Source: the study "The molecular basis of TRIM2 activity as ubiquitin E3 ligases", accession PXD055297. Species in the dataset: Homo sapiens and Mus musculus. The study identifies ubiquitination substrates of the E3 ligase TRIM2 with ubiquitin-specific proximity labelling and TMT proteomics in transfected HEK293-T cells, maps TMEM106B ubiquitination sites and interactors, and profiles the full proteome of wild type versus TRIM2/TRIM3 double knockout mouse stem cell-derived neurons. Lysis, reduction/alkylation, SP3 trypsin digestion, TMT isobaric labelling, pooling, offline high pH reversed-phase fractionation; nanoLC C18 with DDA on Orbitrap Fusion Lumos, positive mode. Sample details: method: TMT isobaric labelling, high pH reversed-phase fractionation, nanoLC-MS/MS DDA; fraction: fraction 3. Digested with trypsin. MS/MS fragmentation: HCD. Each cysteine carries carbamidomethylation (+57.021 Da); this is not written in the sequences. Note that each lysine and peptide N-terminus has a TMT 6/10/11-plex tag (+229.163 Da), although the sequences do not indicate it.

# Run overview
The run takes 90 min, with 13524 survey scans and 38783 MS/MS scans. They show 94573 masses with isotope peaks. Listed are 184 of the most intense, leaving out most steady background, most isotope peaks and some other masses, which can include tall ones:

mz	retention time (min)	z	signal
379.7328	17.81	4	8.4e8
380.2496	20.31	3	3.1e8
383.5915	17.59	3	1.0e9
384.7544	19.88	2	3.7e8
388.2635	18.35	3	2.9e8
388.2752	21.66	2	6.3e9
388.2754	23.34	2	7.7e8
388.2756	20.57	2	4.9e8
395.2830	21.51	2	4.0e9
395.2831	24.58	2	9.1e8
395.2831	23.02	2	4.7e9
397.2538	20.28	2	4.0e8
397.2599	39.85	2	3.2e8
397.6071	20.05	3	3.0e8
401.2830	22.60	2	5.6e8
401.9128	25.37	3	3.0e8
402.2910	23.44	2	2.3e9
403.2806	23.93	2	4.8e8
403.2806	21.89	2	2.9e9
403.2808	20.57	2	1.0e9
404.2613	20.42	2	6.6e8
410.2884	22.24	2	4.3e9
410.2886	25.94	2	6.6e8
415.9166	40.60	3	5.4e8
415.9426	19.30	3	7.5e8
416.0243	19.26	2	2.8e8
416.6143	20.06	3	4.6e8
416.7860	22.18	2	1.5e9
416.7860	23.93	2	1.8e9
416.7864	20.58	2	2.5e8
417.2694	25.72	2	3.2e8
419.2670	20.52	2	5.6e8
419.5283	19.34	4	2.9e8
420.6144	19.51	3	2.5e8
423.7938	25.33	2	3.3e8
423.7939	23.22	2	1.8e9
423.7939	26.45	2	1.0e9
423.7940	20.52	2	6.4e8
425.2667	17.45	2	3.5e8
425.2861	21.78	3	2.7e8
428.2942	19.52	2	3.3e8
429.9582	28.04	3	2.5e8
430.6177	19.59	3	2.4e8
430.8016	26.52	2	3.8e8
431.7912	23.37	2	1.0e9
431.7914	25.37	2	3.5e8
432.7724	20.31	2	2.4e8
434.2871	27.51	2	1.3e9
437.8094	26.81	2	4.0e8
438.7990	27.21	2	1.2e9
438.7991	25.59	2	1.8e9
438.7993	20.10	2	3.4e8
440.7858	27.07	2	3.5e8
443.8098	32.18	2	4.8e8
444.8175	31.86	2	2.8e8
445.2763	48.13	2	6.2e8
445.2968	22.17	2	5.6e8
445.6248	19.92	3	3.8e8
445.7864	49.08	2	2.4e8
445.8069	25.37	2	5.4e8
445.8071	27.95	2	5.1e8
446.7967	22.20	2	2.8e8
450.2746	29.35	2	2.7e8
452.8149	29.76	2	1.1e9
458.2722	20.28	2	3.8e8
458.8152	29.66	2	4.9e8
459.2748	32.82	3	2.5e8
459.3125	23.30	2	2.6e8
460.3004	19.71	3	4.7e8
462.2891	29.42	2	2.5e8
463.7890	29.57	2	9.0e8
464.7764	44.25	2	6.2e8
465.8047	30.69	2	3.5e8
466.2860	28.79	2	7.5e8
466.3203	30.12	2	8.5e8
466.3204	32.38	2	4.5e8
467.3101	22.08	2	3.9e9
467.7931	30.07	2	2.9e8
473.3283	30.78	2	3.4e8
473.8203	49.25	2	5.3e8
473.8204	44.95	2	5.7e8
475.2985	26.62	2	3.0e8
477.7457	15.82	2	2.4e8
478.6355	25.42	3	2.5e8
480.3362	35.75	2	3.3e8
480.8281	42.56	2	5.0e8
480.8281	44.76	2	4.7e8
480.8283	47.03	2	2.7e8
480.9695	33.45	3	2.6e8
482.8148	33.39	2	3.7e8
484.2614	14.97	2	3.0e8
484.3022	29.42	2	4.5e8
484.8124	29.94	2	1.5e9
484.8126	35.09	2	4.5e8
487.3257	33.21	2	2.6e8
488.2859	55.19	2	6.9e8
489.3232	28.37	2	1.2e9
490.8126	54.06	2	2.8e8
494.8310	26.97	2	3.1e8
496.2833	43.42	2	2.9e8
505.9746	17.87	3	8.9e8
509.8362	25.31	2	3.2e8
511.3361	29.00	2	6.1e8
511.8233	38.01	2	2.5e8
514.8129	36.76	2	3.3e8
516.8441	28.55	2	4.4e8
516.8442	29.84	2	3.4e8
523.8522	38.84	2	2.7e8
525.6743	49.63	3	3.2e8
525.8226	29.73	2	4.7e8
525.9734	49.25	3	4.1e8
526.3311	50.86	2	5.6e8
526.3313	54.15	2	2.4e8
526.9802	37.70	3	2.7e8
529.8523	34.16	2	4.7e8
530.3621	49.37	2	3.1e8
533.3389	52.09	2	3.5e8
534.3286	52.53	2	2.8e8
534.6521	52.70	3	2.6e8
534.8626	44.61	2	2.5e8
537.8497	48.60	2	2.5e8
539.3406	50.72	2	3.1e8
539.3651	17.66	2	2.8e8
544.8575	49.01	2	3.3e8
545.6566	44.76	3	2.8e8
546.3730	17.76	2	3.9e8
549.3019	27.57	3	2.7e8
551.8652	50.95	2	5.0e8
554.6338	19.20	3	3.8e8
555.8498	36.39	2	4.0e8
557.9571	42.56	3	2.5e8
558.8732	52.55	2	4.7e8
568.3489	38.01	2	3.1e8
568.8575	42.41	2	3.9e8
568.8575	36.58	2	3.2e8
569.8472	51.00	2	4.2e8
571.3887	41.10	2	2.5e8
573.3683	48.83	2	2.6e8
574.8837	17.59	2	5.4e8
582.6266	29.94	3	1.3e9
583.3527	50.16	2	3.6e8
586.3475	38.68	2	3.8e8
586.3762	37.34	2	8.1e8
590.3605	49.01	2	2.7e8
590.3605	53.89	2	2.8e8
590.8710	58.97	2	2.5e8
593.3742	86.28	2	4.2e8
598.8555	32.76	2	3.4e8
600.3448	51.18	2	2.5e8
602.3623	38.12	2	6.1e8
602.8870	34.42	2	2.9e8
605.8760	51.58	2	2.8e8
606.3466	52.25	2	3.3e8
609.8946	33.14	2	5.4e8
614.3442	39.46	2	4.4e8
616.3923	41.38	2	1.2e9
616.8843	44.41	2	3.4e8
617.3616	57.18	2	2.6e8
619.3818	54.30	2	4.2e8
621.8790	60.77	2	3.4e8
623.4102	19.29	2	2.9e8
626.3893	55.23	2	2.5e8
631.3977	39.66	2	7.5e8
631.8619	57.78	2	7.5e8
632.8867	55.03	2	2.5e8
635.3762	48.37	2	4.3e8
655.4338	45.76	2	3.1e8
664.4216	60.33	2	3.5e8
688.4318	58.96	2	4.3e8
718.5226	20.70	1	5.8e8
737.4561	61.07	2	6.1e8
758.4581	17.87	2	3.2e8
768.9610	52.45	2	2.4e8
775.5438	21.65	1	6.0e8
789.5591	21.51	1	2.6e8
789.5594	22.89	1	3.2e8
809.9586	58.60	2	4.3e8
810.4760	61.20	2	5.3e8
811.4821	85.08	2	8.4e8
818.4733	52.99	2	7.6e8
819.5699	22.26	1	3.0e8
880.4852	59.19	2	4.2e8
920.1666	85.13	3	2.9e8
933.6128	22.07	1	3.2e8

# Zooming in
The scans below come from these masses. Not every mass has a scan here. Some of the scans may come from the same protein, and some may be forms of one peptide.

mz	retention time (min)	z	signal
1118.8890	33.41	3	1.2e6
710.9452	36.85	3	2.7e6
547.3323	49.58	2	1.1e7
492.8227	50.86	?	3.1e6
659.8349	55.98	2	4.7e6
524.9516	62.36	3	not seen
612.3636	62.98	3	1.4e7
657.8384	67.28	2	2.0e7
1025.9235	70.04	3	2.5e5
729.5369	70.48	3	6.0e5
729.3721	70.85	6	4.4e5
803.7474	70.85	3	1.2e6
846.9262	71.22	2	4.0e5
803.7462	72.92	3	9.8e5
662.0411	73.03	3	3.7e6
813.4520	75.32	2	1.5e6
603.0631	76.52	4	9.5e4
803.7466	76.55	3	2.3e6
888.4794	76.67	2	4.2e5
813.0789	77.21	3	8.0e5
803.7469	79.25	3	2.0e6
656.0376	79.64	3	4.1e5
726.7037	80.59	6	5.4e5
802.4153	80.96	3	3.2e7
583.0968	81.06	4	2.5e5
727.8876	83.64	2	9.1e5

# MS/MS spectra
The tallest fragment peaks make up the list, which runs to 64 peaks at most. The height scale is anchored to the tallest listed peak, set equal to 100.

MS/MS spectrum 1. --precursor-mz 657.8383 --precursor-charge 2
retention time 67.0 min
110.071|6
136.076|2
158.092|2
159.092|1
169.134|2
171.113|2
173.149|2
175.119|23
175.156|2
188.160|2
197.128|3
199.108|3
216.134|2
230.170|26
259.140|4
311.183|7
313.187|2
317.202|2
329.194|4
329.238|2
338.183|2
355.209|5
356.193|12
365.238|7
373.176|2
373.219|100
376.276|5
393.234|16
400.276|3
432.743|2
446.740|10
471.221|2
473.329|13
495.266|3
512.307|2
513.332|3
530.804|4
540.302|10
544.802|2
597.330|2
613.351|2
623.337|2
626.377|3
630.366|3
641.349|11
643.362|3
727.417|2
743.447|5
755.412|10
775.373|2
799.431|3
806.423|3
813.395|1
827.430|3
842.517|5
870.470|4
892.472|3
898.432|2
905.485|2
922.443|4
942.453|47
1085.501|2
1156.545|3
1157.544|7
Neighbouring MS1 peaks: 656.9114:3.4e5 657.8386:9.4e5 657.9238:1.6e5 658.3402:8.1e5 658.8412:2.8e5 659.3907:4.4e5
Interpreted peaks:
  175.119 y1 +R
  373.219 y3 +PT
  775.373 y6 +TWD
  922.443 y7 +F
  393.234 b1 +Y
  540.302 b2 +F
  641.349 b3 +T
  827.430 b4 +W
  942.453 b5 +D
  158.092 y1-NH3
  259.140 y2-NH3
  355.209 y3-H2O
  356.193 y3-NH3
  471.221 y4-NH3
  623.337 b3-H2O
  365.238 a1
  512.307 a2
  613.351 a3
  799.431 a4
  171.113 PT-CO internal
  199.108 PT internal
  136.076 Y immonium
  159.092 W immonium
  230.170 intact tag
Interpretation: YFTWDPTR (almost certain)
Source protein: Neutral alpha-glucosidase AB (Ganab, Q8BHN3)

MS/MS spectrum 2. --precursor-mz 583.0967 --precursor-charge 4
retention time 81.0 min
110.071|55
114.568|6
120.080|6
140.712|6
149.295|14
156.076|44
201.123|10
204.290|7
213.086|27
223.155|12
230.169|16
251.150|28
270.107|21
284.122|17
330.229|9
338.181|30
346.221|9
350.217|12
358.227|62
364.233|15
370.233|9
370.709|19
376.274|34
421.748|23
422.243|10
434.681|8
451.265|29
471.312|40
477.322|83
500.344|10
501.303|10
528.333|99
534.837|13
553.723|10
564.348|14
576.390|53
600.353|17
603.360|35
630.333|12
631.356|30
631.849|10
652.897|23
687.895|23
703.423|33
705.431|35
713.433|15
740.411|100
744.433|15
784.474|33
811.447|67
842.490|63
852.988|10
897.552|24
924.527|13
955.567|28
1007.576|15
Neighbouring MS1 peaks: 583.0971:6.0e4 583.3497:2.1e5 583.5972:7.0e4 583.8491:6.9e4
Interpreted peaks:
  376.274 y1 +K
  477.322 y2 +T
  576.390 y3 +V
  705.431 y4 +E
  842.490 y5 +H
  421.748 y5 2+
  955.567 y6 +I
  534.837 y7 2+ +L
  603.360 y8 2+ +H
  652.897 y9 2+ +V
  703.423 y10 2+ +T
  852.988 y13 2+ +DAL
  451.265 y14 4+ +P
  358.227 b1 +Q
  471.312 b2 +L
  528.333 b3 +G
  740.411 b5 +PD
  811.447 b6 +A
  924.527 b7 +L
  631.356 b10 2+ +TVH
  687.895 b11 2+ +L
  744.433 b12 2+ +I
  1007.576 b8-H2O
  330.229 a1
  500.344 a3
  201.123 TV internal
  213.086 PD internal
  223.155 HL-CO internal
  251.150 HL internal
  270.107 GPD internal
  284.122 PDA internal
  338.181 TVH internal
  350.217 VHL internal
  364.233 HLI internal
  110.071 H immonium
  230.169 intact tag
Interpretation: QLGPDALTVHLIHEVTK (almost certain)
Source protein: Neutral alpha-glucosidase AB (Ganab, Q8BHN3)

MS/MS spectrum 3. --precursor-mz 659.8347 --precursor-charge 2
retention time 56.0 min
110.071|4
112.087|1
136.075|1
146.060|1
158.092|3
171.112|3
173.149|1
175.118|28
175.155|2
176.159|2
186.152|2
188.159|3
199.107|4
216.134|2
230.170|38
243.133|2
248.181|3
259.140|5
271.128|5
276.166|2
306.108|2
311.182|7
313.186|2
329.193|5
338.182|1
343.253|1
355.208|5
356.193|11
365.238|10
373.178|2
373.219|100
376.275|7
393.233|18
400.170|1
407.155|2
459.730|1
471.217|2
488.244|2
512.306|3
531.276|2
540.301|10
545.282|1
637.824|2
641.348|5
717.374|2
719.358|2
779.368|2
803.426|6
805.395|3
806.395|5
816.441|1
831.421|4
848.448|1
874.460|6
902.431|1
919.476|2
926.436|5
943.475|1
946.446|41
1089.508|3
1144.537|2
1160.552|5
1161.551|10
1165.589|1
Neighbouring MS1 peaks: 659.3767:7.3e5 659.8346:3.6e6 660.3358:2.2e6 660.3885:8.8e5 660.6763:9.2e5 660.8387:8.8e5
Relative to scan 1, this peptide measures about 3.99 Da heavier. Shared peaks include that scan's b1, b2, b3, y1 and y3. Moved by the same mass: that scan's b4 to 831.421, b5 to 946.446, y6 to 779.368, y7 to 926.436.
Interpreted peaks:
  175.118 y1 +R
  276.166 y2 +T
  373.219 y3 +P
  488.244 y4 +D
  779.368 y6 +TW[Trp->Kynurenin]
  926.436 y7 +F
  393.233 b1 +Y
  540.301 b2 +F
  641.348 b3 +T
  831.421 b4 +W[Trp->Kynurenin]
  946.446 b5 +D
  158.092 y1-NH3
  259.140 y2-NH3
  355.208 y3-H2O
  356.193 y3-NH3
  471.217 y4-NH3
  365.238 a1
  512.306 a2
  803.426 a4
  171.112 PT-CO internal
  199.107 PT internal
  306.108 W[Trp->Kynurenin]D internal
  407.155 TW[Trp->Kynurenin]D internal
  112.087 R-NH3 immonium
  136.075 Y immonium
  230.170 intact tag
Interpretation: YFTW[Trp->Kynurenin]DPTR (highly likely)
Source protein: Neutral alpha-glucosidase AB (Ganab, Q8BHN3)

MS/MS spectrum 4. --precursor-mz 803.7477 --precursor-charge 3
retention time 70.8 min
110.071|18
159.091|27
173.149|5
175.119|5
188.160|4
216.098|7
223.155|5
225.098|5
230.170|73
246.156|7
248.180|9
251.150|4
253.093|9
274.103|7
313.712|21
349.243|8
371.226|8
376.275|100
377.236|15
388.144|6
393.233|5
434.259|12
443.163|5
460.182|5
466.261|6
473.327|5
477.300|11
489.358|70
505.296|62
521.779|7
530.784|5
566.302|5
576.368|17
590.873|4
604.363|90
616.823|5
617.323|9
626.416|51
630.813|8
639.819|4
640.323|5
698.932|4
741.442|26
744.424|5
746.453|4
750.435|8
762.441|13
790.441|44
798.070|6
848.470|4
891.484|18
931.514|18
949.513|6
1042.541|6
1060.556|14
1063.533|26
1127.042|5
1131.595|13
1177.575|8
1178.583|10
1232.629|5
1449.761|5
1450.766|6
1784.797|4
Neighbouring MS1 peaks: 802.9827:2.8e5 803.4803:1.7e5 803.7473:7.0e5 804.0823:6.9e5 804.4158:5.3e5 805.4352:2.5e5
Interpreted peaks:
  376.275 y1 +K
  489.358 y2 +L
  626.416 y3 +H
  313.712 y3 2+
  741.442 y4 +D
  371.226 y4 2+
  931.514 y5 +W[Trp->Kynurenin]
  466.261 y5 2+
  1060.556 y6 +E
  530.784 y6 2+
  1131.595 y7 +A
  566.302 y7 2+
  1232.629 y8 +T
  616.823 y8 2+
  377.236 b1 +F
  434.259 b2 +G
  505.296 b3 +A
  604.363 b4 +V
  790.441 b5 +W
  891.484 b6 +T
  1063.533 b8 +GD
  1177.575 b9 +N
  1042.541 y6-H2O
  521.779 y6-H2O 2+
  349.243 a1
  477.300 a3
  576.368 a4
  762.441 a5
  798.070 p-NH3 3+
  216.098 NT internal
  223.155 HL-CO internal
  225.098 DH-CO internal
  251.150 HL internal
  253.093 DH internal
  274.103 TGD internal
  388.144 TGDN internal
  443.163 W[Trp->Kynurenin]DH internal
  460.182 WTGD internal
  110.071 H immonium
  159.091 W immonium
  230.170 intact tag
  1178.583 b9 isotope
Interpretation: FGAVWTGDNTAEW[Trp->Kynurenin]DHLK (highly likely)
Source protein: Neutral alpha-glucosidase AB (Ganab, Q8BHN3)

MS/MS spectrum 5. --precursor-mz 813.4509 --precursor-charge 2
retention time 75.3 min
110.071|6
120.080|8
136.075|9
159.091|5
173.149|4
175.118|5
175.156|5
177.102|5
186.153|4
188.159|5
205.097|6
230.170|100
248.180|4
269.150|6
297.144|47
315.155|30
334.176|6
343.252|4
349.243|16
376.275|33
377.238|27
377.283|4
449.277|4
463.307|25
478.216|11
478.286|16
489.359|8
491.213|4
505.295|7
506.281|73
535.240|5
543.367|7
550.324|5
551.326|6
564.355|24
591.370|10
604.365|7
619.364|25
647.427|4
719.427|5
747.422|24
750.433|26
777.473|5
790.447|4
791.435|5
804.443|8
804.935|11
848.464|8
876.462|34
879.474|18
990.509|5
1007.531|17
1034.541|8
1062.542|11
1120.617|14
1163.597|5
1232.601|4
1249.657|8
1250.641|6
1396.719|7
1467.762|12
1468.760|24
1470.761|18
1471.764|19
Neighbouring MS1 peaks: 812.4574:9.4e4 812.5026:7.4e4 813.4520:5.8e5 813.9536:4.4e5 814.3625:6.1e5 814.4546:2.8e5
Interpreted peaks:
  376.275 y1 +K
  463.307 y2 +S
  564.355 y3 +T
  750.433 y4 +W
  879.474 y5 +E
  1007.531 y6 +Q
  1120.617 y7 +I
  1249.657 y8 +E
  377.238 b1 +F
  506.281 b2 +E
  619.364 b3 +I
  747.422 b4 +Q
  876.462 b5 +E
  1062.542 b6 +W
  1163.597 b7 +T
  990.509 y6-NH3
  1232.601 b8-H2O
  349.243 a1
  478.286 a2
  591.370 a3
  719.427 a4
  848.464 a5
  804.443 p-H2O 2+
  804.935 p-NH3 2+
  120.080 F immonium
  159.091 W immonium
  230.170 intact tag
Interpretation: FEIQEWTSK (almost certain)
Source protein: Cyclin-K (Ccnk, O88874)

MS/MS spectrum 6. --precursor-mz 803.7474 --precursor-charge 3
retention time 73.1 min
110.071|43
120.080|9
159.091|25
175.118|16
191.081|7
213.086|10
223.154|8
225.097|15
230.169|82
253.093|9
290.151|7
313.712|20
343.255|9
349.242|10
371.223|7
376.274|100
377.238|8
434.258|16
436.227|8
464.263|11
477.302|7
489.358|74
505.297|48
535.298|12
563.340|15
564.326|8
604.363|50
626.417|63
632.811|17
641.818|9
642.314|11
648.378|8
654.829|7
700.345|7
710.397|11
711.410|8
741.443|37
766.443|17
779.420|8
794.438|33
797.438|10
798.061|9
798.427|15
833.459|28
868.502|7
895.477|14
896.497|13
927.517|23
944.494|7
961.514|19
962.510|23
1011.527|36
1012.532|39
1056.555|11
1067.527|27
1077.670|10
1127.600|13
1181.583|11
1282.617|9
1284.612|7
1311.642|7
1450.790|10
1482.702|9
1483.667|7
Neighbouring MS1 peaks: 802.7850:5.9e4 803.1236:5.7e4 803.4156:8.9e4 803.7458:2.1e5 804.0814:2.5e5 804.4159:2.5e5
The same precursor as scan 4, but 2 min later. A modification may sit on another residue here, which would move the fragments between the two sites. Shared peaks include that scan's b3, b4, y1, y2, y3, y3 2+, y4 and y4 2+.
Interpreted peaks:
  376.274 y1 +K
  489.358 y2 +L
  626.417 y3 +H
  313.712 y3 2+
  741.443 y4 +D
  371.223 y4 2+
  927.517 y5 +W
  464.263 y5 2+
  1056.555 y6 +E
  1127.600 y7 +A
  377.238 b1 +F
  434.258 b2 +G
  505.297 b3 +A
  604.363 b4 +V
  794.438 b5 +W[Trp->Kynurenin]
  895.477 b6 +T
  1067.527 b8 +GD
  1181.583 b9 +N
  1282.617 b10 +T
  1482.702 b12 +AE
  349.242 a1
  477.302 a3
  766.443 a5
  798.061 p-NH3 3+
  225.097 DH-CO internal
  253.093 DH internal
  290.151 VW[Trp->Kynurenin] internal
  110.071 H immonium
  120.080 F immonium
  159.091 W immonium
  230.169 intact tag
Interpretation: FGAVW[Trp->Kynurenin]TGDNTAEWDHLK (highly likely)
Source protein: Neutral alpha-glucosidase AB (Ganab, Q8BHN3)

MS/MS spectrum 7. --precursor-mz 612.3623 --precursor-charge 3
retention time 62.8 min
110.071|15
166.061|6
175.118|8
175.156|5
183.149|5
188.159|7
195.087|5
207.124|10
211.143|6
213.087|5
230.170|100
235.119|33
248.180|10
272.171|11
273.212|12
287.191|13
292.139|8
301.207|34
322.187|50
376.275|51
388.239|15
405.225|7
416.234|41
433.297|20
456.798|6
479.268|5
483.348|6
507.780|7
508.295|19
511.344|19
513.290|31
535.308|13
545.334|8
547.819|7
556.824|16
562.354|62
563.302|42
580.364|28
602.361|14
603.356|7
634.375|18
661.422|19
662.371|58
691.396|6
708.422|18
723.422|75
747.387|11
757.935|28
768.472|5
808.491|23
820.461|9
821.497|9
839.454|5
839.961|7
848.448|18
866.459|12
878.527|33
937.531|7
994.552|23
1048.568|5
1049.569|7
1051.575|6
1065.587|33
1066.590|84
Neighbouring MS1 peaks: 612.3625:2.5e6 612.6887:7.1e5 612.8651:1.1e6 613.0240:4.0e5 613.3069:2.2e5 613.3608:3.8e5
Interpreted peaks:
  376.275 y1 +K
  433.297 y2 +G
  580.364 y3 +F
  708.422 y4 +Q
  878.527 y6 +GL
  508.295 y7 2+ +H
  556.824 y8 2+ +P
  301.207 b1 +A
  511.344 b3 +PL
  723.422 b5 +PD
  479.268 b7 2+ +PH
  507.780 b8 2+ +G
  562.354 y3-H2O
  691.396 y4-NH3
  273.212 a1
  483.348 a3
  292.139 PHG internal
  405.225 PHGL internal
  110.071 H immonium
  230.170 intact tag
Interpretation: APLPDPHGLQFGK (highly likely)
Source protein: Semaphorin-5B (Sema5b, Q60519)

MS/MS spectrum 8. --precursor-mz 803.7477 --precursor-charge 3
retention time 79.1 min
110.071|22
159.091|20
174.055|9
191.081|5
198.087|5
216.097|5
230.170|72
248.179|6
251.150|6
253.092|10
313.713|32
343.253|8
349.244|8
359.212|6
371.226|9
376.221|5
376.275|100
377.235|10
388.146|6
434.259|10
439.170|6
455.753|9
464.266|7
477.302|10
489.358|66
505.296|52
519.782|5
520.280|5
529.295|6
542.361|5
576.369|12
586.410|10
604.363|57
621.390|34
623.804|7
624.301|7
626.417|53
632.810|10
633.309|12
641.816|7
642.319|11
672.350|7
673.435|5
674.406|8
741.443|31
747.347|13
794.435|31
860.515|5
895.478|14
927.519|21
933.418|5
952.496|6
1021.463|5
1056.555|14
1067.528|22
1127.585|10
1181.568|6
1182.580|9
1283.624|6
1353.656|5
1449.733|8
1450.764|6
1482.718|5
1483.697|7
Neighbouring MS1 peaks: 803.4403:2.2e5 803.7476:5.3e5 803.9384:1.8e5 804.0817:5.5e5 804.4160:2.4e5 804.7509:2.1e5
Same precursor as scan 4, but 8 min later. A modification may sit on another residue here, which would move the fragments between the two sites. Recurring here: that scan's b3, b4, y1, y2, y3, y3 2+, y4 and y4 2+.
Interpreted peaks:
  376.275 y1 +K
  489.358 y2 +L
  626.417 y3 +H
  313.713 y3 2+
  741.443 y4 +D
  371.226 y4 2+
  927.519 y5 +W
  464.266 y5 2+
  1056.555 y6 +E
  1127.585 y7 +A
  377.235 b1 +F
  434.259 b2 +G
  505.296 b3 +A
  604.363 b4 +V
  794.435 b5 +W[Trp->Kynurenin]
  895.478 b6 +T
  952.496 b7 +G
  1067.528 b8 +D
  1181.568 b9 +N
  1353.656 b11 +TA
  1482.718 b12 +E
  455.753 y5-NH3 2+
  519.782 y6-H2O 2+
  520.280 y6-NH3 2+
  349.244 a1
  477.302 a3
  576.369 a4
  198.087 NT-H2O internal
  216.097 NT internal
  251.150 HL internal
  253.092 DH internal
  388.146 TGDN internal
  439.170 WDH internal
  110.071 H immonium
  159.091 W immonium
  230.170 intact tag
  1182.580 b9 isotope
Interpretation: FGAVW[Trp->Kynurenin]TGDNTAEWDHLK (highly likely)
Source protein: Neutral alpha-glucosidase AB (Ganab, Q8BHN3)

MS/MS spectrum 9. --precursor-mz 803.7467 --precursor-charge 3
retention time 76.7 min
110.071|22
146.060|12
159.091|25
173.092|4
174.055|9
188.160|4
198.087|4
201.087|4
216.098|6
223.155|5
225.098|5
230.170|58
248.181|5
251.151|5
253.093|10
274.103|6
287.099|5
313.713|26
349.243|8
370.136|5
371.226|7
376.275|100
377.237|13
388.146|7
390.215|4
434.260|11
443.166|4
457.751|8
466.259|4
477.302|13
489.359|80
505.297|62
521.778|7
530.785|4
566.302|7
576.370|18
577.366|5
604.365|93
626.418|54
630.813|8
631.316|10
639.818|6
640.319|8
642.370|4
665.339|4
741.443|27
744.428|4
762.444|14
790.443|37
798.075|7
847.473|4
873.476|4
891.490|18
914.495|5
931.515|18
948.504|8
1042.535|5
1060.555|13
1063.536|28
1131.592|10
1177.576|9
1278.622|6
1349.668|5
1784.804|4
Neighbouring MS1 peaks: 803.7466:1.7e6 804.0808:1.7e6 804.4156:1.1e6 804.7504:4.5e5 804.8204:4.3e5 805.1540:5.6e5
The same precursor as scan 6, but 4 min later. A modification may sit on another residue here, which would move the fragments between the two sites. Shared peaks include that scan's b3, b4, y1, y2, y3, y3 2+, y4 and y4 2+.
Interpreted peaks:
  376.275 y1 +K
  489.359 y2 +L
  626.418 y3 +H
  313.713 y3 2+
  741.443 y4 +D
  371.226 y4 2+
  931.515 y5 +W[Trp->Kynurenin]
  466.259 y5 2+
  1060.555 y6 +E
  530.785 y6 2+
  1131.592 y7 +A
  566.302 y7 2+
  377.237 b1 +F
  434.260 b2 +G
  505.297 b3 +A
  604.365 b4 +V
  790.443 b5 +W
  891.490 b6 +T
  948.504 b7 +G
  1063.536 b8 +D
  1177.576 b9 +N
  1278.622 b10 +T
  1349.668 b11 +A
  914.495 y5-NH3
  457.751 y5-NH3 2+
  521.778 y6-H2O 2+
  665.339 y9-NH3 2+
  873.476 b6-H2O
  349.243 a1
  477.302 a3
  576.370 a4
  762.444 a5
  798.075 p-NH3 3+
  173.092 TA internal
  198.087 NT-H2O internal
  201.087 AE internal
  216.098 NT internal
  223.155 HL-CO internal
  225.098 DH-CO internal
  251.151 HL internal
  253.093 DH internal
  274.103 TGD internal
  287.099 GDN internal
  388.146 TGDN internal
  443.166 W[Trp->Kynurenin]DH internal
  110.071 H immonium
  159.091 W immonium
  230.170 intact tag
Interpretation: FGAVWTGDNTAEW[Trp->Kynurenin]DHLK (highly likely)
Source protein: Neutral alpha-glucosidase AB (Ganab, Q8BHN3)

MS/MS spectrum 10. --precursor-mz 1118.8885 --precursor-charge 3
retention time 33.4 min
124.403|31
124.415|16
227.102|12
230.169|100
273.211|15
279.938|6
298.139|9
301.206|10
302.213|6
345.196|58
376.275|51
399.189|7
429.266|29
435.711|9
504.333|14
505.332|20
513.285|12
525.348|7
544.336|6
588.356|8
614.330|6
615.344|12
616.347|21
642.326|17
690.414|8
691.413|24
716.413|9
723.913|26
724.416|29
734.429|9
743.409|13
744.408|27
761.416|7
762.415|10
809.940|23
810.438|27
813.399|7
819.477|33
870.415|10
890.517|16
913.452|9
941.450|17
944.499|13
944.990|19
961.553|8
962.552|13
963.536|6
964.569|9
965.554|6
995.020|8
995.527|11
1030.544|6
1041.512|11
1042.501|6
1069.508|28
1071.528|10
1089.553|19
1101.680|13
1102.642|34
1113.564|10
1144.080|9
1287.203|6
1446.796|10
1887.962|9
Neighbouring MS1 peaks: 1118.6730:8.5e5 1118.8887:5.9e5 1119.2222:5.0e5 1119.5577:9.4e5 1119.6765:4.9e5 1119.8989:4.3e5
Interpreted peaks:
  376.275 y1 +K
  734.429 y4 +TQE
  1089.553 y7 +PEE
  1446.796 y8 +K
  723.913 y8 2+
  809.940 y10 2+ +GD
  1887.962 y13 +PGD
  944.499 y13 2+
  995.020 y14 2+ +T
  1030.544 y15 2+ +A
  345.196 b1 +D
  513.285 b3 +PA
  642.326 b4 +E
  813.399 b6 +GN
  870.415 b7 +G
  941.450 b8 +A
  1069.508 b9 +Q
  616.347 y3-NH3
  716.413 y4-H2O
  614.330 a4
  913.452 a8
  1041.512 a9
  298.139 PAE internal
  399.189 PEAT internal
  230.169 intact tag
  724.416 y8 2+ isotope
  810.438 y10 2+ isotope
  995.527 y14 2+ isotope
Interpretation: DPAEGNGAQPEATPGDGDKPEETQEK (almost certain)
Source protein: Neutral alpha-glucosidase AB (Ganab, Q8BHN3)

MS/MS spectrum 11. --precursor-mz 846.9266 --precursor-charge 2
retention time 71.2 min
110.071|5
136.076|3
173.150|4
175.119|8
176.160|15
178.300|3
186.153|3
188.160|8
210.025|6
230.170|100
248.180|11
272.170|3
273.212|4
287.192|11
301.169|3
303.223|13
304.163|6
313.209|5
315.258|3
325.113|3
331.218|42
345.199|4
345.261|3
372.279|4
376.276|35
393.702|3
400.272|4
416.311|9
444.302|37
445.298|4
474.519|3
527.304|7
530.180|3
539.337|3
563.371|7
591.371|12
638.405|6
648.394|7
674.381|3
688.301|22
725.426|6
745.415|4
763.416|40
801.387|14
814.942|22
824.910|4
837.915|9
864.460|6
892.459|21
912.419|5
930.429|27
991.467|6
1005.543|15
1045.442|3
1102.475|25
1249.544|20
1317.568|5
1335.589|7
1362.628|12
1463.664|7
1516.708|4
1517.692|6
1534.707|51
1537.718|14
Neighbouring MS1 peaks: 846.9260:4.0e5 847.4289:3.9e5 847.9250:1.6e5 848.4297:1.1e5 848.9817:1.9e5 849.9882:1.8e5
Interpreted peaks: -
Interpretation: none found

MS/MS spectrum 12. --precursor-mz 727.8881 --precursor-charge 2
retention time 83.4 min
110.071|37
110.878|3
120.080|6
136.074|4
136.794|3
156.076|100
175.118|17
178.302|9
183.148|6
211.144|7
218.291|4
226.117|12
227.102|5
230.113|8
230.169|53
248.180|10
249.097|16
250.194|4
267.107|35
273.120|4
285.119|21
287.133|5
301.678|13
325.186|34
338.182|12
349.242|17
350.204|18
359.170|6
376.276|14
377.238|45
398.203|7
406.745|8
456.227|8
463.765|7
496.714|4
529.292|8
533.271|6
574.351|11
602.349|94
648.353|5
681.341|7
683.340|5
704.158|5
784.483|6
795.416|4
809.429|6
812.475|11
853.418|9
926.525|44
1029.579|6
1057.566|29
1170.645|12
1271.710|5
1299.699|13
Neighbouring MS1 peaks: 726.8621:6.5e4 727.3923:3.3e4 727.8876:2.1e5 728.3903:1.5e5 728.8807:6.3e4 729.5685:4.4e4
Interpreted peaks:
  156.076 y1 +H
  285.119 y2 +E
  398.203 y3 +L
  853.418 y7
  377.238 b1 +F
  602.349 b3 +PQ
  812.475 b5 +PL
  926.525 b6 +N
  1057.566 b7 +M
  1170.645 b8 +L
  1299.699 b9 +E
  267.107 y2-H2O
  349.242 a1
  574.351 a3
  784.483 a5
  183.148 PL-CO internal
  211.144 PL internal
  226.117 PQ internal
  325.186 PLN internal
  359.170 LNM internal
  456.227 PLNM internal
  681.341 PQPLNM internal
  110.071 H immonium
  120.080 F immonium
  230.169 intact tag
Interpretation: FPQPLNMLEH (almost certain)
Source protein: Neutral alpha-glucosidase AB (Ganab, Q8BHN3)

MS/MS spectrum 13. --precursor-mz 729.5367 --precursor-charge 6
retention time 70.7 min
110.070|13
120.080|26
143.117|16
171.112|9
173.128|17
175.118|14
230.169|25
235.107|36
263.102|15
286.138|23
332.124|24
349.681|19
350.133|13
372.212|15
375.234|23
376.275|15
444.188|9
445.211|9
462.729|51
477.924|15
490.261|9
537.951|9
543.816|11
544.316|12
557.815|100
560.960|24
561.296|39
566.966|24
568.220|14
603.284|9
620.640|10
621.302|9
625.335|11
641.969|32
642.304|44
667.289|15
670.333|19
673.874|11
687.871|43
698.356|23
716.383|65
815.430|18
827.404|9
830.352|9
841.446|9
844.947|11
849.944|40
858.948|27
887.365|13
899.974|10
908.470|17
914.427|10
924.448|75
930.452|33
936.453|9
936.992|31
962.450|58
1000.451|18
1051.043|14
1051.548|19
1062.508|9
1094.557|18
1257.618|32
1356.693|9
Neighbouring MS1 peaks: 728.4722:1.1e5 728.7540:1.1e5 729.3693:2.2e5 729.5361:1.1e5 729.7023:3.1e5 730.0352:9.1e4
Interpreted peaks:
  175.118 y1 +R
  375.234 y3 +SL
  490.261 y4 +D
  561.296 y5 +A
  698.356 y6 +H
  349.681 y6 2+
  827.404 y7 +E
  924.448 y8 +P
  462.729 y8 2+
  1094.557 y10 +GI
  1257.618 y11 +Y
  1356.693 y12 +V
  962.450 y17 2+
  641.969 y17 3+
  1062.508 y19 2+ +SL
  670.333 b4
  557.815 b6 2+ +SK
  372.212 b6 3+
  687.871 b8 2+ +PY
  716.383 b9 2+ +G
  477.924 b9 3+
  815.430 b11 2+ +PT
  858.948 b12 2+ +S
  936.992 b14 2+ +VG
  1051.043 b16 2+ +LD
  930.452 y17-CH4SO 2+
  849.944 b12-H2O 2+
  899.974 b13-NH3 2+
  143.117 GL-CO internal
  171.112 GL internal
  235.107 FS internal
  263.102 DF internal
  286.138 PTS internal
  332.124 DFS-H2O internal
  350.133 DFS internal
  568.220 PGM[Oxidation]EH internal
  667.289 PGM[Oxidation]EHV internal
  110.070 H immonium
  120.080 F immonium
  230.169 intact tag
  642.304 y17 3+ isotope
  1051.548 b16 2+ isotope
Interpretation: THSDSKPYGPTSVGLDFSLPGM[Oxidation]EHVYGIPEHADSLR isolated at M+1 (about even); alternatively THSDSKPYGPTSVGLDFSLP[Oxidation]GMEHVYGIPEHADSLR isolated at M+1 (about even)
Positional isomers that this scan does not fully resolve.
Source protein: Neutral alpha-glucosidase AB (Ganab, Q8BHN3)

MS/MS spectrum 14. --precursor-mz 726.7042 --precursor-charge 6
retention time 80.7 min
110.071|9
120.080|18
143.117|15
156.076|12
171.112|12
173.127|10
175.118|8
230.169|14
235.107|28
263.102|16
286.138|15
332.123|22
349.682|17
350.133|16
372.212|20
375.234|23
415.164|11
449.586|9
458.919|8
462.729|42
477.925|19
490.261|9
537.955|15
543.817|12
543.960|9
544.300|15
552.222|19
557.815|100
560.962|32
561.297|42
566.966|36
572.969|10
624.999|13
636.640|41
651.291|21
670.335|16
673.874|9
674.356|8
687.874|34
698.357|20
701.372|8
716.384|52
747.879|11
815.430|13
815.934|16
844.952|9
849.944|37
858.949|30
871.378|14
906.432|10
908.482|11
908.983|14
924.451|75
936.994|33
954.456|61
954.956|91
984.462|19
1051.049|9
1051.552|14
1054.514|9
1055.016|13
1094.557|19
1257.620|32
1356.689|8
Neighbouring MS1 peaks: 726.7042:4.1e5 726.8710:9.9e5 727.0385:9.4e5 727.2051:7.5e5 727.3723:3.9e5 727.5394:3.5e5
Interpreted peaks:
  175.118 y1 +R
  375.234 y3 +SL
  490.261 y4 +D
  561.297 y5 +A
  698.357 y6 +H
  349.682 y6 2+
  924.451 y8 +PE
  462.729 y8 2+
  1094.557 y10 +GI
  1257.620 y11 +Y
  1356.689 y12 +V
  954.456 y17 2+
  636.640 y17 3+
  1054.514 y19 2+ +SL
  670.335 b4
  557.815 b6 2+ +SK
  372.212 b6 3+
  687.874 b8 2+ +PY
  458.919 b8 3+
  716.384 b9 2+ +G
  477.925 b9 3+
  815.430 b11 2+ +PT
  543.960 b11 3+
  858.949 b12 2+ +S
  572.969 b12 3+
  908.482 b13 2+ +V
  936.994 b14 2+ +G
  624.999 b14 3+
  1051.049 b16 2+ +LD
  849.944 b12-H2O 2+
  143.117 GL-CO internal
  171.112 GL internal
  235.107 FS internal
  263.102 DF internal
  286.138 PTS internal
  332.123 DFS-H2O internal
  350.133 DFS internal
  415.164 PGME internal
  552.222 PGMEH internal
  651.291 PGMEHV internal
  110.071 H immonium
  120.080 F immonium
  230.169 intact tag
  815.934 b11 2+ isotope
  908.983 b13 2+ isotope
  954.956 y17 2+ isotope
  1051.552 b16 2+ isotope
  1055.016 y19 2+ isotope
Interpretation: THSDSKPYGPTSVGLDFSLPGMEHVYGIPEHADSLR (almost certain)
Source protein: Neutral alpha-glucosidase AB (Ganab, Q8BHN3)

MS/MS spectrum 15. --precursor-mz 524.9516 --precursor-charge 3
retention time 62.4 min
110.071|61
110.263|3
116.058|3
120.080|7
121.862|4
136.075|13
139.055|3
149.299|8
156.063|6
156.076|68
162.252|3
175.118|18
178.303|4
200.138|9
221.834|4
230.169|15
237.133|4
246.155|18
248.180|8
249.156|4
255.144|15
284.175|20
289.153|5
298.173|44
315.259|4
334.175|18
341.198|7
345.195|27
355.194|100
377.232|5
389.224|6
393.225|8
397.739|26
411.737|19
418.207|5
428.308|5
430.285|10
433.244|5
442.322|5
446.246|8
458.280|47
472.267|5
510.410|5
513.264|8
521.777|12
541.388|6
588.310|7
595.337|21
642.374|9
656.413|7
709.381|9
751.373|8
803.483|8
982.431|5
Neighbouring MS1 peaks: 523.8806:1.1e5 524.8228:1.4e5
Interpreted peaks:
  156.076 y1 +H
  255.144 y2 +V
  418.207 y3 +Y
  588.310 y5 +GL
  751.373 y6 +Y
  345.195 b1 +D
  458.280 b2 +I
  595.337 b3 +H
  298.173 b3 2+
  709.381 b4 +N
  355.194 b4 2+
  411.737 b5 2+ +I
  521.777 b7 2+ +YG
  237.133 y2-H2O
  513.264 b7-NH3 2+
  430.285 a2
  334.175 IYG internal
  433.244 GLYV internal
  110.071 H immonium
  136.075 Y immonium
  230.169 intact tag
Interpretation: DIHNIYGLYVH (almost certain)
Source protein: Neutral alpha-glucosidase AB (Ganab, Q8BHN3)

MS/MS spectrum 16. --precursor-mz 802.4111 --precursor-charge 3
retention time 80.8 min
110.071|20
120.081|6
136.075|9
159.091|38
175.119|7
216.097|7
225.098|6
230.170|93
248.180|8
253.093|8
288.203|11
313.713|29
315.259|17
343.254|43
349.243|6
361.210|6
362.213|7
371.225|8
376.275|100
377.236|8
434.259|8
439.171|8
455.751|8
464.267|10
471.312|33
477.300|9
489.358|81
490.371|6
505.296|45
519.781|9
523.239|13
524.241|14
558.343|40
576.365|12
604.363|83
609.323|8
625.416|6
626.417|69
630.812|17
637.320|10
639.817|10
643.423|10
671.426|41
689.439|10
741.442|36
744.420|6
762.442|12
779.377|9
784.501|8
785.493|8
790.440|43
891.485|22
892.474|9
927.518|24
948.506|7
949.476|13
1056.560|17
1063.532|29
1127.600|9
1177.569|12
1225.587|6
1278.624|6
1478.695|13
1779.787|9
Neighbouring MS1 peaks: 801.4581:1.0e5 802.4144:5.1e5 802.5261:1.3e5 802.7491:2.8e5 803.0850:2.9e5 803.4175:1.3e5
Relative to scan 9, this peptide measures about 4.01 Da lighter. Shared peaks include scan 9's b9, b10, y1, y2, y3, y3 2+, y4 and y4 2+. Moved by the same mass, divided by the ion's charge: scan 9's y5 to 927.518, y5 2+ to 464.267, y6 to 1056.560, y7 to 1127.600.
Interpreted peaks:
  376.275 y1 +K
  489.358 y2 +L
  626.417 y3 +H
  313.713 y3 2+
  741.442 y4 +D
  371.225 y4 2+
  927.518 y5 +W
  464.267 y5 2+
  1056.560 y6 +E
  1127.600 y7 +A
  377.236 b1 +F
  434.259 b2 +G
  505.296 b3 +A
  604.363 b4 +V
  790.440 b5 +W
  891.485 b6 +T
  948.506 b7 +G
  1063.532 b8 +D
  1177.569 b9 +N
  1278.624 b10 +T
  1478.695 b12 +AE
  1779.787 b14 +WD
  362.213 y4-H2O 2+
  455.751 y5-NH3 2+
  519.781 y6-H2O 2+
  349.243 a1
  477.300 a3
  576.365 a4
  762.442 a5
  216.097 NT internal
  225.098 DH-CO internal
  253.093 DH internal
  439.171 WDH internal
  110.071 H immonium
  120.081 F immonium
  159.091 W immonium
  230.170 intact tag
Interpretation: FGAVWTGDNTAEWDHLK (almost certain)
Source protein: Neutral alpha-glucosidase AB (Ganab, Q8BHN3)

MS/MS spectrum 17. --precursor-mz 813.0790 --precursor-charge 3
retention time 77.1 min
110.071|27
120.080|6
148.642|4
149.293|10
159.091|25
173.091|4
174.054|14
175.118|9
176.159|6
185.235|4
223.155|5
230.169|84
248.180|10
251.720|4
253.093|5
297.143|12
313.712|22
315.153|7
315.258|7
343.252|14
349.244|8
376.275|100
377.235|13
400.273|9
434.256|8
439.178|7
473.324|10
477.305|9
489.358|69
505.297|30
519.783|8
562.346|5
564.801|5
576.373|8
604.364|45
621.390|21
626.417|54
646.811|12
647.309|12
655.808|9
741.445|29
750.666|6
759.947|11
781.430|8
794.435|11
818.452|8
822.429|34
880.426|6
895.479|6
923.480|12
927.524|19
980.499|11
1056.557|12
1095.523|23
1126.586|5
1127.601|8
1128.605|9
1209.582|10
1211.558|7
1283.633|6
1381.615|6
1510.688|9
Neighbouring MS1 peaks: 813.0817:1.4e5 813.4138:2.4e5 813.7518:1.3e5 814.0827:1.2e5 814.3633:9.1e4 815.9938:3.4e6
Compared with scan 16, this peptide measures about 32.00 Da heavier. Recurring here: scan 16's y1, y2, y3, y3 2+, y4, y5, y6 and y7. Shifted by that mass: that scan's b5 to 822.429, b6 to 923.480, b7 to 980.499, b8 to 1095.523, b9 to 1209.582.
Interpreted peaks:
  376.275 y1 +K
  489.358 y2 +L
  626.417 y3 +H
  313.712 y3 2+
  741.445 y4 +D
  927.524 y5 +W
  1056.557 y6 +E
  1127.601 y7 +A
  377.235 b1 +F
  434.256 b2 +G
  505.297 b3 +A
  604.364 b4 +V
  822.429 b5 +W[Dioxidation]
  923.480 b6 +T
  980.499 b7 +G
  1095.523 b8 +D
  1209.582 b9 +N
  1510.688 b12 +TAE
  519.783 y6-H2O 2+
  349.244 a1
  477.305 a3
  576.373 a4
  794.435 a5
  895.479 a6
  173.091 TA internal
  253.093 DH internal
  110.071 H immonium
  120.080 F immonium
  159.091 W immonium
  230.169 intact tag
  1128.605 y7 isotope
Interpretation: FGAVW[Dioxidation]TGDNTAEWDHLK (highly likely)
Source protein: Neutral alpha-glucosidase AB (Ganab, Q8BHN3)

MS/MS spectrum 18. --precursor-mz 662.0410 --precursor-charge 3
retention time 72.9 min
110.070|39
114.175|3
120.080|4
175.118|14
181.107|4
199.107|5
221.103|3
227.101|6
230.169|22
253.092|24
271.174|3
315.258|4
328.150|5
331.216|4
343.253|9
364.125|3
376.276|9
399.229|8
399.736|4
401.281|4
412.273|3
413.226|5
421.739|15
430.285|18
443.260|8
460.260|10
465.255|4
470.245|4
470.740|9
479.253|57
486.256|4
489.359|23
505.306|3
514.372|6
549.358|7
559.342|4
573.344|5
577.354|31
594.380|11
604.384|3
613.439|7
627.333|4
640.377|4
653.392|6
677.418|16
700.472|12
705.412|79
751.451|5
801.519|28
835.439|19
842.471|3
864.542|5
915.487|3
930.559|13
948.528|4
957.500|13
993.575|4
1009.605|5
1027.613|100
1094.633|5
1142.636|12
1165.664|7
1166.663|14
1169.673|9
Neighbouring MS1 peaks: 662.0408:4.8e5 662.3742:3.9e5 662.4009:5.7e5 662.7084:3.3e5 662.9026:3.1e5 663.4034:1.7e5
Interpreted peaks:
  175.118 y1 +R
  514.372 y4 +LIL
  613.439 y5 +V
  700.472 y6 +S
  801.519 y7 +T
  930.559 y8 +E
  1027.613 y9 +P
  1142.636 y10 +D
  343.253 b1 +L
  430.285 b2 +S
  577.354 b3 +F
  705.412 b4 +Q
  842.471 b5 +H
  421.739 b5 2+
  957.500 b6 +D
  479.253 b6 2+
  271.174 y2-NH3
  1009.605 y9-H2O
  505.306 y9-H2O 2+
  412.273 b2-H2O
  559.342 b3-H2O
  413.226 b5-NH3 2+
  470.245 b6-H2O 2+
  470.740 b6-NH3 2+
  315.258 a1
  549.358 a3
  677.418 a4
  199.107 PE-CO internal
  227.101 PE internal
  253.092 HD internal
  328.150 PET internal
  627.333 PETSVL internal
  110.070 H immonium
  120.080 F immonium
  230.169 intact tag
Interpretation: LSFQHDPETSVLILR (almost certain)
Source protein: Neutral alpha-glucosidase AB (Ganab, Q8BHN3)

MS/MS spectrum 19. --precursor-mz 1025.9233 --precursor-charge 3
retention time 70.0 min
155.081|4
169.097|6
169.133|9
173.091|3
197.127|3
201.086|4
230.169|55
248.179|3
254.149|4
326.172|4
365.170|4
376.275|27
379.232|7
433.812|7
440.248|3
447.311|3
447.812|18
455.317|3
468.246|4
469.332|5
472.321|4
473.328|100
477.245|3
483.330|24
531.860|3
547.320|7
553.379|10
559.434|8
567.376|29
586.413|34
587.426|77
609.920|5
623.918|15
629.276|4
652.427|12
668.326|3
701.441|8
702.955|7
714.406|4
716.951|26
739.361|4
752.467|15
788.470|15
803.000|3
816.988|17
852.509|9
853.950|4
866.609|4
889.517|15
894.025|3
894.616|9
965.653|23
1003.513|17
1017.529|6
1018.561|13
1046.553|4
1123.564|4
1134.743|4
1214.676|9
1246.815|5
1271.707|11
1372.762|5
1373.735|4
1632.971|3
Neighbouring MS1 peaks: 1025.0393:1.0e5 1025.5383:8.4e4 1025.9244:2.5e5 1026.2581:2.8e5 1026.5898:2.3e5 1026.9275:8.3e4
Interpreted peaks:
  376.275 y1 +K
  473.328 y2 +P
  586.413 y3 +L
  701.441 y4 +D
  788.470 y5 +S
  889.517 y6 +T
  1018.561 y7 +E
  1214.676 y9 +PV
  1271.707 y10 +G
  587.426 b1 +K
  894.616 b4 +PPL
  447.812 b4 2+
  965.653 b5 +A
  483.330 b5 2+
  531.860 b6 2+ +P
  567.376 b7 2+ +A
  1246.815 b8 +L
  623.918 b8 2+
  652.427 b9 2+ +G
  716.951 b10 2+ +E
  752.467 b11 2+ +A
  1632.971 b12 +E
  816.988 b12 2+
  852.509 b13 2+ +A
  455.317 y2-H2O
  894.025 b14-H2O 2+
  559.434 a1
  155.081 GP internal
  169.097 AP internal
  169.133 PV-CO internal
  173.091 AT internal
  197.127 PV internal
  201.086 EA internal
  254.149 GPV internal
  326.172 PVE internal
  379.232 PPLA internal
  468.246 PALGE internal
  547.320 PPLAPA internal
  629.276 PVETSD internal
  230.169 intact tag
Interpretation: KPPLAPALGEAEATGPVETSDLPK (almost certain)
Source protein: Cyclin-K (Ccnk, O88874)

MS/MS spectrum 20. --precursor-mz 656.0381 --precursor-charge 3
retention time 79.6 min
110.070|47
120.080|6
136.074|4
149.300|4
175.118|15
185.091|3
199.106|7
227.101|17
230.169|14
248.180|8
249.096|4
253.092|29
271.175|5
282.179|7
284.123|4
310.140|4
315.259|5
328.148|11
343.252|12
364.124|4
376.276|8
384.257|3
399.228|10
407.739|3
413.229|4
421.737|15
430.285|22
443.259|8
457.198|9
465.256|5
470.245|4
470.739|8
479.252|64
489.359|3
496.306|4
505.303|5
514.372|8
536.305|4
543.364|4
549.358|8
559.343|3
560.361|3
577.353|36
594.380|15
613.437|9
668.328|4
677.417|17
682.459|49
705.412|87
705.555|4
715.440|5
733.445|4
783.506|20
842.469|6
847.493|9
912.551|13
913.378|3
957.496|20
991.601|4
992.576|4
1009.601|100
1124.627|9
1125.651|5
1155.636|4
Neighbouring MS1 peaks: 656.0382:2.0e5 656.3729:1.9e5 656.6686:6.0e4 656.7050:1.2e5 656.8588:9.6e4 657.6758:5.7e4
Relative to scan 18, the neutral mass is about 18.01 Da lighter. Recurring here: scan 18's b4, b5, b5 2+, b6, b6 2+, y1, y4 and y5. Shifted by that mass: that scan's y6 to 682.459, y7 to 783.506, y8 to 912.551, y9 to 1009.601, y10 to 1124.627.
Interpreted peaks:
  175.118 y1 +R
  514.372 y4 +LIL
  613.437 y5 +V
  682.459 y6 +S[Dehydrated]
  783.506 y7 +T
  912.551 y8 +E
  1009.601 y9 +P
  505.303 y9 2+
  1124.627 y10 +D
  343.252 b1 +L
  430.285 b2 +S
  577.353 b3 +F
  705.412 b4 +Q
  842.469 b5 +H
  421.737 b5 2+
  957.496 b6 +D
  479.252 b6 2+
  271.175 y2-NH3
  384.257 y3-NH3
  992.576 y9-NH3
  559.343 b3-H2O
  413.229 b5-NH3 2+
  470.245 b6-H2O 2+
  470.739 b6-NH3 2+
  668.328 b10-H2O 2+
  315.259 a1
  549.358 a3
  677.417 a4
  199.106 PE-CO internal
  227.101 PE internal
  253.092 HD internal
  282.179 S[Dehydrated]VL internal
  310.140 PET-H2O internal
  328.148 PET internal
  110.070 H immonium
  120.080 F immonium
  230.169 intact tag
Interpretation: LSFQHDPETS[Dehydrated]VLILR (highly likely)
Source protein: Neutral alpha-glucosidase AB (Ganab, Q8BHN3)

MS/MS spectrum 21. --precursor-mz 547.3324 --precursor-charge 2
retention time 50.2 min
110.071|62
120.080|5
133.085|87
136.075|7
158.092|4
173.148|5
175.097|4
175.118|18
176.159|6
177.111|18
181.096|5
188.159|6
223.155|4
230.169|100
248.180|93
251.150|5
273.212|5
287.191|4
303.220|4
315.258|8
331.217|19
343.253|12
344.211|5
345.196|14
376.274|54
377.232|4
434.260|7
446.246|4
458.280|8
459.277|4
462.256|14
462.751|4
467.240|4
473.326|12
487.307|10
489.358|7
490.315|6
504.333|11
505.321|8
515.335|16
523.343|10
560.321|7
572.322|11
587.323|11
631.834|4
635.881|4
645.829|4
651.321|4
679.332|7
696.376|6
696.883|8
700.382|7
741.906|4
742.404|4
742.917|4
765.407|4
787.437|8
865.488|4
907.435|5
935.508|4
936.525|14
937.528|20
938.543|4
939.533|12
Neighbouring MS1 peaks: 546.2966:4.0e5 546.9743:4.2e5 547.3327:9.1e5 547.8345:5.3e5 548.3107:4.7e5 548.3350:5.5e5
Interpreted peaks: -
Interpretation: unassigned

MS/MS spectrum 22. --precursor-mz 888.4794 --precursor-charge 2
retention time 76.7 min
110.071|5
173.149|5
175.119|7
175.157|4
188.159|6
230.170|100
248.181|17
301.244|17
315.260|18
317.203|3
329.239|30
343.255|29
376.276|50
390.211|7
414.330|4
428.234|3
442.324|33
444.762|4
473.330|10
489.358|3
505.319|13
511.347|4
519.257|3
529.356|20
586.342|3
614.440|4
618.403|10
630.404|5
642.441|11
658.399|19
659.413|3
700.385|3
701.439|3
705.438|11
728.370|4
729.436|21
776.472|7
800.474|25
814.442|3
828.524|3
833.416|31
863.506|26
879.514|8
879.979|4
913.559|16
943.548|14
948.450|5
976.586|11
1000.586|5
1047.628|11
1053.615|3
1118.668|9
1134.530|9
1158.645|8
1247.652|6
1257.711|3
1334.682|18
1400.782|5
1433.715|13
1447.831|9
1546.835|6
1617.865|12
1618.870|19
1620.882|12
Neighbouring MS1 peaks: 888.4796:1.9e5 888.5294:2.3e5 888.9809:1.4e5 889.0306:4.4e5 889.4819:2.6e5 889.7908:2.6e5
Interpreted peaks:
  175.119 y1 +R
  390.211 y3 +QS
  519.257 y4 +E
  833.416 y7 +SQV
  948.450 y8 +D
  1134.530 y9 +W
  1433.715 y12 +VSL
  343.255 b1 +L
  442.324 b2 +V
  529.356 b3 +S
  642.441 b4 +L
  828.524 b5 +W
  943.548 b6 +D
  1158.645 b8 +SQ
  1257.711 b9 +V
  728.370 y6-H2O
  511.347 b3-H2O
  315.260 a1
  414.330 a2
  879.979 p-NH3 2+
  230.170 intact tag
Interpretation: LVSLWDSQVEQSR (almost certain)
Source protein: Peroxisomal N(1)-acetyl-spermine/spermidine oxidase (Paox, Q8C0L6)

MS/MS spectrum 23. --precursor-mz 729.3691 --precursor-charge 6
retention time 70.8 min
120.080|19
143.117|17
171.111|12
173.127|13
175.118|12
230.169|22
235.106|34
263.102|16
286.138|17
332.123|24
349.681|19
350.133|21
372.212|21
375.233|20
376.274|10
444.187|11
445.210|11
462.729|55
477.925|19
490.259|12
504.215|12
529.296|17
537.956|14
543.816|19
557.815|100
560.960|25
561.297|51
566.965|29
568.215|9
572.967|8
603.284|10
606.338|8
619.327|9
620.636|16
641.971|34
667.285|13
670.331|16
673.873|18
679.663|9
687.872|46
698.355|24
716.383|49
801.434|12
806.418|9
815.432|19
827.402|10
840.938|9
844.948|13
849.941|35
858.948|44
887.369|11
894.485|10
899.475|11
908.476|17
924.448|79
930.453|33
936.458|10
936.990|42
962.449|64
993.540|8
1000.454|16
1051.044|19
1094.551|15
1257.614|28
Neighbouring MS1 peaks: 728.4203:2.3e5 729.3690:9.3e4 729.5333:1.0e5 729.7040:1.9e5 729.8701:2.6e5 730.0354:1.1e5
Against scan 14, the neutral mass is about 15.99 Da heavier. Recurring here: scan 14's y4, y5, y6, y6 2+, y8, y8 2+, y10 and y11. Shifted by that mass, divided by the ion's charge: scan 14's y17 2+ to 962.449, y17 3+ to 641.971.
Interpreted peaks:
  175.118 y1 +R
  375.233 y3 +SL
  490.259 y4 +D
  561.297 y5 +A
  698.355 y6 +H
  349.681 y6 2+
  827.402 y7 +E
  924.448 y8 +P
  462.729 y8 2+
  1094.551 y10 +GI
  1257.614 y11 +Y
  962.449 y17 2+
  641.971 y17 3+
  679.663 y18 3+ +L
  670.331 b4
  557.815 b6 2+ +SK
  372.212 b6 3+
  606.338 b7 2+ +P
  687.872 b8 2+ +Y
  716.383 b9 2+ +G
  477.925 b9 3+
  815.432 b11 2+ +PT
  858.948 b12 2+ +S
  572.967 b12 3+
  908.476 b13 2+ +V
  936.990 b14 2+ +G
  993.540 b15 2+ +L
  1051.044 b16 2+ +D
  930.453 y17-CH4SO 2+
  806.418 b11-H2O 2+
  849.941 b12-H2O 2+
  899.475 b13-H2O 2+
  143.117 GL-CO internal
  171.111 GL internal
  235.106 FS internal
  263.102 DF internal
  286.138 PTS internal
  332.123 DFS-H2O internal
  350.133 DFS internal
  568.215 PGM[Oxidation]EH internal
  667.285 PGM[Oxidation]EHV internal
  120.080 F immonium
  230.169 intact tag
Interpretation: THSDSKPYGPTSVGLDFSLPGM[Oxidation]EHVYGIPEHADSLR (almost certain)
Source protein: Neutral alpha-glucosidase AB (Ganab, Q8BHN3)

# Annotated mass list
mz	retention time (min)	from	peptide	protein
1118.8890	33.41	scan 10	DPAEGNGAQPEATPGDGDKPEETQEK	Ganab
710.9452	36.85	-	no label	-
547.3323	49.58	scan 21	no label	-
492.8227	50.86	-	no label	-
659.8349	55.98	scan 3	YFTW[Trp->Kynurenin]DPTR	Ganab
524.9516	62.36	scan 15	DIHNIYGLYVH	Ganab
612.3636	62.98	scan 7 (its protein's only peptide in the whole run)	APLPDPHGLQFGK	Sema5b (rests on one peptide)
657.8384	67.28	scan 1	YFTWDPTR	Ganab
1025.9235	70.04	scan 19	KPPLAPALGEAEATGPVETSDLPK	Ccnk
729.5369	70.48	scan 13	THSDSKPYGPTSVGLDFSLPGM[Oxidation]EHVYGIPEHADSLR isolated at M+1 (site uncertain)	Ganab
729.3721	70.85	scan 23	THSDSKPYGPTSVGLDFSLPGM[Oxidation]EHVYGIPEHADSLR	Ganab
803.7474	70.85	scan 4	FGAVWTGDNTAEW[Trp->Kynurenin]DHLK	Ganab
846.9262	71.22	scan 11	no label	-
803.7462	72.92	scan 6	FGAVW[Trp->Kynurenin]TGDNTAEWDHLK	Ganab
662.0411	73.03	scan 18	LSFQHDPETSVLILR	Ganab
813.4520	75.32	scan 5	FEIQEWTSK	Ccnk
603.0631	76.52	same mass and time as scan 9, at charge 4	FGAVWTGDNTAEW[Trp->Kynurenin]DHLK	Ganab
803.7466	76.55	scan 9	FGAVWTGDNTAEW[Trp->Kynurenin]DHLK	Ganab
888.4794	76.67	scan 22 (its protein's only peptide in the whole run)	LVSLWDSQVEQSR	Paox (rests on one peptide)
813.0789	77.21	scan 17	FGAVW[Dioxidation]TGDNTAEWDHLK	Ganab
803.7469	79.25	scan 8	FGAVW[Trp->Kynurenin]TGDNTAEWDHLK	Ganab
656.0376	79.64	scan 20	LSFQHDPETS[Dehydrated]VLILR	Ganab
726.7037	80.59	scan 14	THSDSKPYGPTSVGLDFSLPGMEHVYGIPEHADSLR	Ganab
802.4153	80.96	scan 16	FGAVWTGDNTAEWDHLK	Ganab
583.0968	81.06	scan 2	QLGPDALTVHLIHEVTK	Ganab
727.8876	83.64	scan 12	FPQPLNMLEH	Ganab

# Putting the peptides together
- Scans 1, 2, 3, 4, 6, 8, 9, 10, 12, 13, 14, 15, 16, 17, 18, 20 and 23: 8 peptides of Neutral alpha-glucosidase AB (Ganab, Q8BHN3). These scans cover residues 68-84, 192-217, 232-267, 438-455, 570-580, 611-627 and 915-929 of its 944 residues.
- Scans 5 and 19: 2 peptides of Cyclin-K (Ccnk, O88874). These scans cover residues 220-228 and 377-400 of its 554 residues.